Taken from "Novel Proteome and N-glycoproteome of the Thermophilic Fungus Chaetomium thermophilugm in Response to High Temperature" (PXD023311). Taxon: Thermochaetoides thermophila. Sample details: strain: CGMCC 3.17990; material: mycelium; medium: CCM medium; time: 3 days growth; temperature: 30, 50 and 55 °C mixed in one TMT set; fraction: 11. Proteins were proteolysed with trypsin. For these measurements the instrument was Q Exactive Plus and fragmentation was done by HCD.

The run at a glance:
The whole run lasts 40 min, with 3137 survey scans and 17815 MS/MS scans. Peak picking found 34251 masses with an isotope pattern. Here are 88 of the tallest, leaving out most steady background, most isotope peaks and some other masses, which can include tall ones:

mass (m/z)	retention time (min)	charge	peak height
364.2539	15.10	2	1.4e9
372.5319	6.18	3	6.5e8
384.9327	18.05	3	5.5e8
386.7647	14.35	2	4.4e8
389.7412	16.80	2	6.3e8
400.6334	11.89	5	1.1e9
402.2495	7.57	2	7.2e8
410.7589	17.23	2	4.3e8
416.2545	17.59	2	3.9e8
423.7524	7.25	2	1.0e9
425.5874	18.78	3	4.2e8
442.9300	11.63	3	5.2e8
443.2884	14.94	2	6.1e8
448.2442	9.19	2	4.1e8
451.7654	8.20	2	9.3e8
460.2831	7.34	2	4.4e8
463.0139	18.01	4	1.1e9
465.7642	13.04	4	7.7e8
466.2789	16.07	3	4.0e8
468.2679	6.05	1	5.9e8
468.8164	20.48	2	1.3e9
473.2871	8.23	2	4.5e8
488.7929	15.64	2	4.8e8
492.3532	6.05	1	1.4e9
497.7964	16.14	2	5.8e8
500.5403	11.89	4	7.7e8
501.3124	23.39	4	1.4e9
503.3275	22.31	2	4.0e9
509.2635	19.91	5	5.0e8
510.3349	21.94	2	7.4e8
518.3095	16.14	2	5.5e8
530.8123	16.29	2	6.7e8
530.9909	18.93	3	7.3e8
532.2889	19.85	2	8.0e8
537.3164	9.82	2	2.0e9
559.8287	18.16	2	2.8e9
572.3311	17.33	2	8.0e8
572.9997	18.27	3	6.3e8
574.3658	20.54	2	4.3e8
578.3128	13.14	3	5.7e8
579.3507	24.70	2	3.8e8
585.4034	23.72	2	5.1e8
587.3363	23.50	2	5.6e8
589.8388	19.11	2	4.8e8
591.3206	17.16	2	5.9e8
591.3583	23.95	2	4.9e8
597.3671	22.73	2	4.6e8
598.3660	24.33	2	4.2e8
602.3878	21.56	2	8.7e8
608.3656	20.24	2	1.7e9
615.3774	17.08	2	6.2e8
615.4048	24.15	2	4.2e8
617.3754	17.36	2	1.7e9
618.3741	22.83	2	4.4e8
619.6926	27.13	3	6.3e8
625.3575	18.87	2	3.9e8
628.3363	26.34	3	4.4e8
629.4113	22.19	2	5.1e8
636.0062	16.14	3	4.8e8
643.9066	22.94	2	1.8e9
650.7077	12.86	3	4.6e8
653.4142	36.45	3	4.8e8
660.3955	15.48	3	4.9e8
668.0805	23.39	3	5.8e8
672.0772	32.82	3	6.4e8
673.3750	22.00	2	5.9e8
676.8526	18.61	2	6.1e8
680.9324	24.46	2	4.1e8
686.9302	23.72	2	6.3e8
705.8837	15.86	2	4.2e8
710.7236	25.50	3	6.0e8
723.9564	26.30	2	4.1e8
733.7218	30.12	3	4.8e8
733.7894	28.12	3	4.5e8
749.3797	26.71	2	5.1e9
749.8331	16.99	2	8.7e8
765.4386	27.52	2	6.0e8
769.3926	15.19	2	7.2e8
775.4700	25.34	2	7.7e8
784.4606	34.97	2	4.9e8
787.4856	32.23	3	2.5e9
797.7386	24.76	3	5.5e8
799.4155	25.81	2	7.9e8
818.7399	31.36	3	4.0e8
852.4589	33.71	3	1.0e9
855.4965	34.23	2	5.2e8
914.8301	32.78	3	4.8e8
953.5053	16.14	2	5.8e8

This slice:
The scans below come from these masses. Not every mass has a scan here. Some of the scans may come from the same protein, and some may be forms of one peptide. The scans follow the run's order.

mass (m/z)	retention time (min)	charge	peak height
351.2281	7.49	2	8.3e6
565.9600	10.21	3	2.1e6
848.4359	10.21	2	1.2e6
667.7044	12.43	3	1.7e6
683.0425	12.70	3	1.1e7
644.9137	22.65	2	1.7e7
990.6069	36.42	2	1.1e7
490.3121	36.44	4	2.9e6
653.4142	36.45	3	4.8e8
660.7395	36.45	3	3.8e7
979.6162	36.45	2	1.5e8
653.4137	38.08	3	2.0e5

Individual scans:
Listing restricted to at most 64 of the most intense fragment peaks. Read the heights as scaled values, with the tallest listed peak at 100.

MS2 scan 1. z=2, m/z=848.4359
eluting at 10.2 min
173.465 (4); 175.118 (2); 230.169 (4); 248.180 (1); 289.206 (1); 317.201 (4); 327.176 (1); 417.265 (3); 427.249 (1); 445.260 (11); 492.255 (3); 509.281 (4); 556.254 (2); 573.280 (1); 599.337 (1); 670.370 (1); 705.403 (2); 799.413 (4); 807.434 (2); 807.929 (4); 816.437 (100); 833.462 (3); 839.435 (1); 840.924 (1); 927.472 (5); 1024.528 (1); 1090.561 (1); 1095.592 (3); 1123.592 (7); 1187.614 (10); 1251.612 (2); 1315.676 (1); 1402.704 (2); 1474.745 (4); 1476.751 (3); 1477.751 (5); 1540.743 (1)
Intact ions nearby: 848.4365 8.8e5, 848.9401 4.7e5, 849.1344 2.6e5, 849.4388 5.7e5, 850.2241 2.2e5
Plausible peptides:
1. [+229.1629]-SQPGAEQPVPGPM[+15.9949]R - 98%
From: Ser/thr protein phosphatase family-like protein (CTHT_0008110, G0RZY9, Chaetomium thermophilum)
Peaks accounted for:
  175.118 y1
  230.169 intact tag
  289.206 a1
  317.201 b1
  417.265 a2
  427.249 b2-H2O
  445.260 b2
  509.281 y5-CH4SO
  556.254 y5-NH3
  573.280 y5
  599.337 b4
  670.370 b5
  705.403 y7-CH4SO
  799.413 b6
  816.437 p-CH4SO^2
  833.462 y8-CH4SO
  839.435 p-H2O^2
  927.472 b7
  1024.528 b8
  1090.561 y11-CH4SO
  1095.592 a9
  1123.592 b9
  1187.614 y12-CH4SO
  1251.612 y12
  1315.676 y13-CH4SO

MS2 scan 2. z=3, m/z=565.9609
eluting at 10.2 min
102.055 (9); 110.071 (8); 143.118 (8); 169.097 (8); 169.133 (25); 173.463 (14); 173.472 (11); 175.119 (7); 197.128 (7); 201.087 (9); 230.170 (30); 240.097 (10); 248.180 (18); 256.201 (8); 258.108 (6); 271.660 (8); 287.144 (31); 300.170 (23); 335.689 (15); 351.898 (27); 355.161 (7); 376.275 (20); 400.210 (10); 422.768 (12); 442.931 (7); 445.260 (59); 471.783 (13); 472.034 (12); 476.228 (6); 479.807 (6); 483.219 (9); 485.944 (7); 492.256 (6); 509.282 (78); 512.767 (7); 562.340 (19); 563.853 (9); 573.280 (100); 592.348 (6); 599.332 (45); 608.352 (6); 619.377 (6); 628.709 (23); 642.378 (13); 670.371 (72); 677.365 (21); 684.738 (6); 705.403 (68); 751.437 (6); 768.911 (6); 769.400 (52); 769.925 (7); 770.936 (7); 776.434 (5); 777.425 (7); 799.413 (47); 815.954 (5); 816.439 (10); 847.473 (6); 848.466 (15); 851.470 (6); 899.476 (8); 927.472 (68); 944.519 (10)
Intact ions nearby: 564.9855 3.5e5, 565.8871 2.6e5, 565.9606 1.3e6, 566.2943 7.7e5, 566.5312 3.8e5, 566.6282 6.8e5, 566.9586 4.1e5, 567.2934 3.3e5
Same neutral mass as scan 1, in a different charge state and at about the same time. Shared peaks include that scan's b2, b4, b5, b6, b7, y1 and y5.
Plausible peptides:
1. [+229.1629]-SQPGAEQPVPGPM[+15.9949]R - 99%
From: Ser/thr protein phosphatase family-like protein (CTHT_0008110, G0RZY9, Chaetomium thermophilum)
Peaks accounted for:
  102.055 imm(E)
  169.133 int. PV-CO
  175.119 y1
  197.128 int. PV
  201.087 int. AE
  230.170 intact tag
  240.097 int. EQ-H2O
  258.108 int. EQ
  287.144 y5^2
  355.161 int. EQP
  445.260 b2
  476.228 y4
  483.219 int. PGAEQ
  509.282 y5-CH4SO
  573.280 y5
  599.332 b4
  608.352 y6-CH4SO
  642.378 a5
  670.371 b5
  705.403 y7-CH4SO
  769.400 y7
  799.413 b6
  899.476 a7
  927.472 b7

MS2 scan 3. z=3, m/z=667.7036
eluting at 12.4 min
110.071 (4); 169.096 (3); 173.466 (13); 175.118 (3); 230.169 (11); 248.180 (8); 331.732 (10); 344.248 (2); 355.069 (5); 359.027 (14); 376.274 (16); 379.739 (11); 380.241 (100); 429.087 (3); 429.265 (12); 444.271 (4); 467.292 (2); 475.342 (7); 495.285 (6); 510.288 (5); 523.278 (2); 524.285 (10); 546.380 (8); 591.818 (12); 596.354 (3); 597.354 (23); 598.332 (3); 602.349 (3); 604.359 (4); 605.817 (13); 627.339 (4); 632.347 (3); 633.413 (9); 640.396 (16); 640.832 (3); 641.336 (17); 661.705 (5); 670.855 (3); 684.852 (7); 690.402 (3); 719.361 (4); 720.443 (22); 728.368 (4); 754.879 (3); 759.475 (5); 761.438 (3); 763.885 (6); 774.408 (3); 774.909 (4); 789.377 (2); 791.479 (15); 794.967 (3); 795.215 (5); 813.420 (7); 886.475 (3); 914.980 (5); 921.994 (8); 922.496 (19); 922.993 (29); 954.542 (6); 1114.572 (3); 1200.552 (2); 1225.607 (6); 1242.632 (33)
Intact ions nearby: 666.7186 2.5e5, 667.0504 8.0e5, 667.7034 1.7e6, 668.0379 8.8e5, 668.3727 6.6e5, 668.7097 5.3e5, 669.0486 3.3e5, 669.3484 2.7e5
Plausible peptides:
1. [+229.1629]-K[+229.1629]GDQC[+57.0215]YASSAVK[+229.1629] - 99%
From: Plasma membrane ATPase (CTHT_0008510, G0S027, Chaetomium thermophilum)
Peaks accounted for:
  230.169 intact tag
  376.274 y1
  380.241 b3^2
  444.271 b4^2
  475.342 y2
  524.285 b5^2
  546.380 y3
  605.817 b6^2
  633.413 y4
  641.336 b7^2
  661.705 p-H2O^3
  684.852 b8^2
  719.361 b9-H2O^2
  720.443 y5
  728.368 b9^2
  754.879 b10-H2O^2
  759.475 b3
  763.885 b10^2
  791.479 y6
  813.420 b11^2
  954.542 y7
  1114.572 y8
  1225.607 y9-NH3
  1242.632 y9

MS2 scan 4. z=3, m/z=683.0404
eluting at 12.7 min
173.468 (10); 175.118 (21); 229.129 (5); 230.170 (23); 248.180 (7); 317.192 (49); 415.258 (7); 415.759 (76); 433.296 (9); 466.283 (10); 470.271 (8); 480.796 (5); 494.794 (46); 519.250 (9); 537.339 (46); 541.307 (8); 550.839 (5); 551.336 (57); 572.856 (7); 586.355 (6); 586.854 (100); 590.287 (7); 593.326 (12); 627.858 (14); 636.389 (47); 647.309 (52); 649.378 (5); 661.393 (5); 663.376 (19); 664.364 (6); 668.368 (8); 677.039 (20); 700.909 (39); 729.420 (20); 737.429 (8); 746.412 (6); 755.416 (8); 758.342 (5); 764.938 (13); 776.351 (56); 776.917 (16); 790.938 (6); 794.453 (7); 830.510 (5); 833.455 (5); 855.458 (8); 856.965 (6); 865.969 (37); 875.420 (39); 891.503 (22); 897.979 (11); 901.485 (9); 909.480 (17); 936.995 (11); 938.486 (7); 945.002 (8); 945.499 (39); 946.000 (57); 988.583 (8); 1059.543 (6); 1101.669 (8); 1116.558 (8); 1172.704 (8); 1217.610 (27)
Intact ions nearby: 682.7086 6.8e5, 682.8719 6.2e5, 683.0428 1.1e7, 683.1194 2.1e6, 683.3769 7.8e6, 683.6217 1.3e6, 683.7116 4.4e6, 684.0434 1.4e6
Plausible peptides:
1. [+229.1629]-K[+229.1629]AD[+57.0215]TGIAVEGASDAAR - 75%
From: Plasma membrane ATPase (CTHT_0008510, G0S027, Chaetomium thermophilum), if the peptide is right
Peaks accounted for:
  175.118 y1
  229.129 y2-NH3
  230.170 intact tag
  317.192 y3
  415.759 b3^2
  466.283 b4^2
  494.794 b5^2
  519.250 y5
  551.336 b6^2
  586.854 b7^2
  590.287 y6
  636.389 b8^2
  647.309 y7
  677.039 p-H2O^3
  700.909 b9^2
  729.420 b10^2
  758.342 y8-H2O
  764.938 b11^2
  776.351 y8
  830.510 b3
  856.965 b13-H2O^2
  865.969 b13^2
  875.420 y9
  901.485 b14^2
  988.583 b5
  1059.543 y11
  1101.669 b6
  1116.558 y12
  1172.704 b7
  1217.610 y13

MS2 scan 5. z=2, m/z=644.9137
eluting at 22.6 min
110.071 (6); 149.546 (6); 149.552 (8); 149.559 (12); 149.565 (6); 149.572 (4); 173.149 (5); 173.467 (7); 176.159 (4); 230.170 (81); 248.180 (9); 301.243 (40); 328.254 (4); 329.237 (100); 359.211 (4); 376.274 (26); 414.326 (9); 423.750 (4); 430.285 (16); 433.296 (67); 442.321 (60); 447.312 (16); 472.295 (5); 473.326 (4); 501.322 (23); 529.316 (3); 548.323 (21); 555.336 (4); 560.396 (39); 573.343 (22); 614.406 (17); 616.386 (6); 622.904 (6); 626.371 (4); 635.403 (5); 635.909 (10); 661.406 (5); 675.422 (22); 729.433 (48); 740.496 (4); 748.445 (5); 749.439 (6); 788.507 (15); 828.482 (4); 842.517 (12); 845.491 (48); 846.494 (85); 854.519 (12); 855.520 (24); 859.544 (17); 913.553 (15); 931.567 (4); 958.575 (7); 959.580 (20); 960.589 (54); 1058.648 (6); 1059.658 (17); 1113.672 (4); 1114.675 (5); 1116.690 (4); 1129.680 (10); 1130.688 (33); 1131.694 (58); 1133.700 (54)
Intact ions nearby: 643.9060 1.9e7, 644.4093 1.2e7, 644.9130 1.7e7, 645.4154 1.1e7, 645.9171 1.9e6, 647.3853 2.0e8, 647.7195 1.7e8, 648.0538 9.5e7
Plausible peptides:
1. [+229.1629]-VTAIDLAK[+229.1629] - 99%
From: Glutathione S-transferase-like protein (CTHT_0068220, G0SH05, Chaetomium thermophilum)
Peaks accounted for:
  230.170 intact tag
  301.243 a1
  329.237 b1
  376.274 y1
  430.285 b2
  447.312 y2
  473.326 a3
  501.322 b3
  560.396 y3
  614.406 b4
  635.909 p-H2O^2
  675.422 y4
  729.433 b5
  788.507 y5
  842.517 b6
  859.544 y6
  913.553 b7
  960.589 y7

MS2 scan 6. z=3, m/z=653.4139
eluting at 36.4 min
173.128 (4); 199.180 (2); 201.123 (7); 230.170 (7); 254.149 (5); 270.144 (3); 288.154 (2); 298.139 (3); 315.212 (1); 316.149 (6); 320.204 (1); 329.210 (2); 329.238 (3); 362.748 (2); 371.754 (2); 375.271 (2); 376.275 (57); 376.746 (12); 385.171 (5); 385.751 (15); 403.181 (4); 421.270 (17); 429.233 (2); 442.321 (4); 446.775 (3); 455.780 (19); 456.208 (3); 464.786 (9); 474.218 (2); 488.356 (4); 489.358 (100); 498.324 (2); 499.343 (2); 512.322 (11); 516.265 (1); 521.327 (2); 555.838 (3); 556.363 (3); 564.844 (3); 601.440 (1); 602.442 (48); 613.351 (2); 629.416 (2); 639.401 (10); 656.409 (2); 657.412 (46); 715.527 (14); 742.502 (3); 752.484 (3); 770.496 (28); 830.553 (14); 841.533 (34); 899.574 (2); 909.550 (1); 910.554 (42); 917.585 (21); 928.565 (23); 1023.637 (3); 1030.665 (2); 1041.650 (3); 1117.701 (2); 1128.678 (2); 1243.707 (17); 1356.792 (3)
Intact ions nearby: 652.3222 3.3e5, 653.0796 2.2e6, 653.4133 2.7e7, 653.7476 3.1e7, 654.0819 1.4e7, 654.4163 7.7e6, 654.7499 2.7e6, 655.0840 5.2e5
Plausible peptides:
1. [+229.1629]-VIGGTIASLSDLILK[+229.1629] - 99%
From: Glutathione S-transferase-like protein (CTHT_0066360, G0SGH6, Chaetomium thermophilum)
Peaks accounted for:
  173.128 int. SL-CO
  201.123 int. SL
  230.170 intact tag
  270.144 int. SLS-H2O
  288.154 int. SLS
  298.139 int. LSD-H2O
  316.149 int. LSD
  329.238 b1
  376.275 y1
  403.181 int. SLSD
  429.233 int. LSDL
  442.321 b2
  489.358 y2
  499.343 b3
  556.363 b4
  602.442 y3
  629.416 a5
  639.401 b5-H2O
  657.412 b5
  715.527 y4
  742.502 a6
  752.484 b6-H2O
  770.496 b6
  830.553 y5
  841.533 b7
  899.574 y6-H2O
  910.554 b8-H2O
  917.585 y6
  928.565 b8
  1023.637 b9-H2O
  1030.665 y7
  1041.650 b9
  1117.701 y8
  1128.678 b10
  1243.707 b11
  1356.792 b12

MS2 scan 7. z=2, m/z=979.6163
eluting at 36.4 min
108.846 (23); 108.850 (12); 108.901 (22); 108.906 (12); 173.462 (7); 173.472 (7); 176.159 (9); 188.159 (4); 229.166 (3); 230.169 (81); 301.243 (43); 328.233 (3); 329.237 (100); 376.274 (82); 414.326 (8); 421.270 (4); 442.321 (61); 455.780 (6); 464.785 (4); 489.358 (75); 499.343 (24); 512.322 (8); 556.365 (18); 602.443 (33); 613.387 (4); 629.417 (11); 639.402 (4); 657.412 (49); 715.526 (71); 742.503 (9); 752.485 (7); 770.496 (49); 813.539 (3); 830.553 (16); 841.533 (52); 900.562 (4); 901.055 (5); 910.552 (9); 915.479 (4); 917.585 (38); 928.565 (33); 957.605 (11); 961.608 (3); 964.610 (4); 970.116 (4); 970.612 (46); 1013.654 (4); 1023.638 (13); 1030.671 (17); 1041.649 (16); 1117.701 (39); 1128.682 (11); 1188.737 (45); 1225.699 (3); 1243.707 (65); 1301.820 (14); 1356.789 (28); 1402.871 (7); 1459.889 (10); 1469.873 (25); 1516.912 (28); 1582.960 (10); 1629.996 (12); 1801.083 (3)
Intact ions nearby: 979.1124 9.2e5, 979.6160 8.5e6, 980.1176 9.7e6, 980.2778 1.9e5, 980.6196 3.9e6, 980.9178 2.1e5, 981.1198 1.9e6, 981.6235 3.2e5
The same neutral mass as scan 6, at another charge and at about the same time. Recurring here: that scan's y1, y2, y3, y4, y5, y6, y7 and y8.
Plausible peptides:
1. [+229.1629]-VIGGTIASLSDLILK[+229.1629] - 99%
From: Glutathione S-transferase-like protein (CTHT_0066360, G0SGH6, Chaetomium thermophilum)
Peaks accounted for:
  230.169 intact tag
  301.243 a1
  329.237 b1
  376.274 y1
  414.326 a2
  442.321 b2
  489.358 y2
  499.343 b3
  556.365 b4
  602.443 y3
  629.417 a5
  639.402 b5-H2O
  657.412 b5
  715.526 y4
  742.503 a6
  752.485 b6-H2O
  770.496 b6
  813.539 a7
  830.553 y5
  841.533 b7
  900.562 y6-NH3
  910.552 b8-H2O
  917.585 y6
  928.565 b8
  970.612 p-H2O^2
  1013.654 a9
  1023.638 b9-H2O
  1030.671 y7
  1041.649 b9
  1117.701 y8
  1128.682 b10
  1188.737 y9
  1225.699 b11-H2O
  1243.707 b11
  1301.820 y10
  1356.789 b12
  1402.871 y11
  1459.889 y12
  1469.873 b13
  1516.912 y13
  1582.960 b14
  1629.996 y14

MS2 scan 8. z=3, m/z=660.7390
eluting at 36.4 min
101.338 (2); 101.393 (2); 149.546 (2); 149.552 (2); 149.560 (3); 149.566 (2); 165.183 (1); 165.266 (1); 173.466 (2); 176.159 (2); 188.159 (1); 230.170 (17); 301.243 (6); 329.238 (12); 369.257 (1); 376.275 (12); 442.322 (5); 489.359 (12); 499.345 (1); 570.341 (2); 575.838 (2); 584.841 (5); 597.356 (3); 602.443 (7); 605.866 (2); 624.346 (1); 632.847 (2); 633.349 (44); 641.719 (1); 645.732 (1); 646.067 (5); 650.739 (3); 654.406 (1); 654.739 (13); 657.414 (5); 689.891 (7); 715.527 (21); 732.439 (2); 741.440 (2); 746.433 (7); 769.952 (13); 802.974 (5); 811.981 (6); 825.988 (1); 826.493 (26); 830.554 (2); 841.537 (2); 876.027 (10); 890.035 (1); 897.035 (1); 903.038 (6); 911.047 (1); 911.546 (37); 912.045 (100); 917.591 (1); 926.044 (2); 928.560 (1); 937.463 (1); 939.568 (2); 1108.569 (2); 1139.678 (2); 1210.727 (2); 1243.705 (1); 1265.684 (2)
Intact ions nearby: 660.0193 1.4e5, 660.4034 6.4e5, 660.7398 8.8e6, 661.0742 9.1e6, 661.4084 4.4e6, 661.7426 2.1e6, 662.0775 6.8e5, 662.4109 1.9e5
Relative to scan 6, the neutral mass is about 21.98 Da heavier. The peaks in common include that scan's b3, b5, b7, b8, y1, y2, y3 and y4. Moved by the same mass: scan 6's b11 to 1265.684, y6 to 939.568, y8 to 1139.678.
Plausible peptides:
1. [+229.1629]-VIGGTIASLSDLILK[+229.1629] + a sodium ion in place of a proton (+21.982 Da) (site open) - 90%
From: Glutathione S-transferase-like protein (CTHT_0066360, G0SGH6, Chaetomium thermophilum)
Peaks accounted for:
  230.170 intact tag
  301.243 a1
  329.238 b1
  376.275 y1
  442.322 b2
  489.359 y2
  499.345 b3
  570.341 y8^2
  597.356 y9-NH3^2
  602.443 y3
  605.866 y9^2
  654.739 p-H2O^3
  657.414 b5
  715.527 y4
  732.439 y12-H2O^2
  741.440 y12^2
  769.952 y13^2
  826.493 y14^2
  841.537 b7
  928.560 b8
  939.568 y6
  1139.678 y8
  1210.727 y9
  1265.684 b11

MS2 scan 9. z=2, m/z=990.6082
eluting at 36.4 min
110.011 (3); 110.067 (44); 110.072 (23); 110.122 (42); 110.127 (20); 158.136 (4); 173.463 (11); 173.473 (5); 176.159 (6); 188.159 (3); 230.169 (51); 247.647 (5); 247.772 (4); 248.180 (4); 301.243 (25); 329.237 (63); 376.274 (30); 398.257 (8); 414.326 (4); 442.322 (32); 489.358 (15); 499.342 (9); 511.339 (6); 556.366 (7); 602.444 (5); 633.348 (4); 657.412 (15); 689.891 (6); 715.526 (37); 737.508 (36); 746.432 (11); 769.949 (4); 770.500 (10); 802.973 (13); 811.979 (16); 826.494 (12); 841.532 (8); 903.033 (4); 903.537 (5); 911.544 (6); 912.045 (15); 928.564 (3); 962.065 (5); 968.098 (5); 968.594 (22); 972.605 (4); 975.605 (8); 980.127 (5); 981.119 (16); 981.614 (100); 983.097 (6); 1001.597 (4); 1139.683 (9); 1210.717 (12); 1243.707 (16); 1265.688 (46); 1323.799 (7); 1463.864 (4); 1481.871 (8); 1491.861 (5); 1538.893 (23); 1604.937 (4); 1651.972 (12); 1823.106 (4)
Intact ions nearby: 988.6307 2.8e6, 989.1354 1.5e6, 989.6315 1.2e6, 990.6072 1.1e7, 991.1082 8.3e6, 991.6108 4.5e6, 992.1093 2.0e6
Same neutral mass as scan 8, in a different charge state and at about the same time. The peaks in common include that scan's y1, y2, y3, y4, y8, y9, y13^2 and y14^2.
Plausible peptides:
1. [+229.1629]-VIGGTIASLSDLILK[+229.1629] + a sodium ion in place of a proton (+21.982 Da) (site open) - 90%
From: Glutathione S-transferase-like protein (CTHT_0066360, G0SGH6, Chaetomium thermophilum)
Peaks accounted for:
  230.169 intact tag
  301.243 a1
  329.237 b1
  376.274 y1
  414.326 a2
  442.322 b2
  489.358 y2
  499.342 b3
  556.366 b4
  602.444 y3
  657.412 b5
  715.526 y4
  769.949 y13^2
  770.500 b6
  826.494 y14^2
  841.532 b7
  928.564 b8
  1139.683 y8
  1210.717 y9
  1265.688 b11
  1323.799 y10
  1463.864 y12-H2O
  1481.871 y12
  1491.861 b13
  1538.893 y13
  1604.937 b14
  1651.972 y14

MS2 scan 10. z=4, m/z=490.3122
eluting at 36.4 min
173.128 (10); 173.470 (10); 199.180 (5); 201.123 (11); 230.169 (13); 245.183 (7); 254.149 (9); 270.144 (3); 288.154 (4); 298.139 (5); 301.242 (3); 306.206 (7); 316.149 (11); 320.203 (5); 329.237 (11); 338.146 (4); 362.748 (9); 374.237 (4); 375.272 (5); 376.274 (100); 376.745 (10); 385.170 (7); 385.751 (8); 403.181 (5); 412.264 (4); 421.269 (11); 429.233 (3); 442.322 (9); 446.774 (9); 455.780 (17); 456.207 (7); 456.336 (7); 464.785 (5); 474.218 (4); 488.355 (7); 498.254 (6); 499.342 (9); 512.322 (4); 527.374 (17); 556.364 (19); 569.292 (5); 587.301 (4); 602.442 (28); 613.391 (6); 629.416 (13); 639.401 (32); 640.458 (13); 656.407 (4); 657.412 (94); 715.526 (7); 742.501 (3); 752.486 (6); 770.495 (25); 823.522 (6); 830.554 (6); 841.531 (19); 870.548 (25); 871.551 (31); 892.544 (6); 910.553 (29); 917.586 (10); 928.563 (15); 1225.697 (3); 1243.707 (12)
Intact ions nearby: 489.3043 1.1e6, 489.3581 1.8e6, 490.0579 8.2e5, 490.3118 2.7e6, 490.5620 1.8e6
Same neutral mass as scan 6, at another charge and at about the same time. The peaks in common include scan 6's b7, b8, b11, y1, y3, y4, y5 and y6.
Plausible peptides:
1. [+229.1629]-VIGGTIASLSDLILK[+229.1629] - 99%
From: Glutathione S-transferase-like protein (CTHT_0066360, G0SGH6, Chaetomium thermophilum)
Peaks accounted for:
  173.128 int. SL-CO
  201.123 int. SL
  230.169 intact tag
  245.183 y2^2
  270.144 int. SLS-H2O
  288.154 int. SLS
  298.139 int. LSD-H2O
  301.242 a1
  316.149 int. LSD
  329.237 b1
  376.274 y1
  403.181 int. SLSD
  429.233 int. LSDL
  442.322 b2
  499.342 b3
  556.364 b4
  602.442 y3
  629.416 a5
  639.401 b5-H2O
  657.412 b5
  715.526 y4
  742.501 a6
  752.486 b6-H2O
  770.495 b6
  823.522 b7-H2O
  830.554 y5
  841.531 b7
  910.553 b8-H2O
  917.586 y6
  928.563 b8
  1225.697 b11-H2O
  1243.707 b11

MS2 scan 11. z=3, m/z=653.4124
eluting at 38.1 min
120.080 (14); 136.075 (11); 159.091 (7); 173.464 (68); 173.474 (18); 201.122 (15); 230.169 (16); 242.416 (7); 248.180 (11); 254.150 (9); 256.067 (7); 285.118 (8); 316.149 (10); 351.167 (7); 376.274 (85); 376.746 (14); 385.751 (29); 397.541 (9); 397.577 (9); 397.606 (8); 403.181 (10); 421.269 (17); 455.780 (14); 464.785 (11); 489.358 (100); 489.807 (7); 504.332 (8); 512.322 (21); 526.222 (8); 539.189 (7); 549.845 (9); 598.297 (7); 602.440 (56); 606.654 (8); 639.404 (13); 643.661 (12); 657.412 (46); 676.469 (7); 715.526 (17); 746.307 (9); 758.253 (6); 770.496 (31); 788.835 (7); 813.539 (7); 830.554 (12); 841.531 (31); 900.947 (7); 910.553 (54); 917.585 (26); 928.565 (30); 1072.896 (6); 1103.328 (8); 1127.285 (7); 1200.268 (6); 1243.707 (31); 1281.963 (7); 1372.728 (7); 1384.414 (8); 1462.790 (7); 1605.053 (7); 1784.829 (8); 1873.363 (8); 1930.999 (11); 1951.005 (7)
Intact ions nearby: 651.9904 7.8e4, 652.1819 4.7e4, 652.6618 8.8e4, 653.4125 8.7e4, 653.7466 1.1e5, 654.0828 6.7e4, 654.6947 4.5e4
The same neutral mass as scan 7, in a different charge state, but 2 min later. Recurring here: that scan's b8, b11, y1, y2, y3, y4, y5 and y6.
Plausible peptides:
1. [+229.1629]-VIGGTIASLSDLILK[+229.1629] - 99%
From: Glutathione S-transferase-like protein (CTHT_0066360, G0SGH6, Chaetomium thermophilum)
Peaks accounted for:
  201.122 int. SL
  230.169 intact tag
  316.149 int. LSD
  376.274 y1
  403.181 int. SLSD
  489.358 y2
  602.440 y3
  639.404 b5-H2O
  657.412 b5
  715.526 y4
  770.496 b6
  813.539 a7
  830.554 y5
  841.531 b7
  910.553 b8-H2O
  917.585 y6
  928.565 b8
  1243.707 b11

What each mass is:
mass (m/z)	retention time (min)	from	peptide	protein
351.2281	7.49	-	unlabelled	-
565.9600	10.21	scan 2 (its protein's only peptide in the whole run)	[+229.1629]-SQPGAEQPVPGPM[+15.9949]R	Ser/thr protein phosphatase family-like protein (G0RZY9) (rests on one peptide)
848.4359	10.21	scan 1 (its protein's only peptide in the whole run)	[+229.1629]-SQPGAEQPVPGPM[+15.9949]R	Ser/thr protein phosphatase family-like protein (G0RZY9) (rests on one peptide)
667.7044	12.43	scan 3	[+229.1629]-K[+229.1629]GDQC[+57.0215]YASSAVK[+229.1629]	Plasma membrane ATPase (G0S027)
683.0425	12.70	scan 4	[+229.1629]-K[+229.1629]AD[+57.0215]TGIAVEGASDAAR (uncertain)	Plasma membrane ATPase (G0S027), if the peptide is right
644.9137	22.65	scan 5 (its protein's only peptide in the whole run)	[+229.1629]-VTAIDLAK[+229.1629]	Glutathione S-transferase-like protein (G0SH05) (rests on one peptide)
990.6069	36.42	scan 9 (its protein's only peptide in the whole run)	[+229.1629]-VIGGTIASLSDLILK[+229.1629], carrying a sodium ion in place of a proton (+21.982 Da) at an undetermined site	Glutathione S-transferase-like protein (G0SGH6) (rests on one peptide)
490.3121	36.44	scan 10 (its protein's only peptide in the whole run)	[+229.1629]-VIGGTIASLSDLILK[+229.1629]	Glutathione S-transferase-like protein (G0SGH6) (rests on one peptide)
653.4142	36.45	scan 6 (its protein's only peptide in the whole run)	[+229.1629]-VIGGTIASLSDLILK[+229.1629]	Glutathione S-transferase-like protein (G0SGH6) (rests on one peptide)
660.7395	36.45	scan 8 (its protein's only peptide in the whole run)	[+229.1629]-VIGGTIASLSDLILK[+229.1629] + a sodium ion in place of a proton (+21.982 Da) (site open)	Glutathione S-transferase-like protein (G0SGH6) (rests on one peptide)
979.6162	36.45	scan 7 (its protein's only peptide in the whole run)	[+229.1629]-VIGGTIASLSDLILK[+229.1629]	Glutathione S-transferase-like protein (G0SGH6) (rests on one peptide)
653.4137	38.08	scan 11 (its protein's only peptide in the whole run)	[+229.1629]-VIGGTIASLSDLILK[+229.1629]	Glutathione S-transferase-like protein (G0SGH6) (rests on one peptide)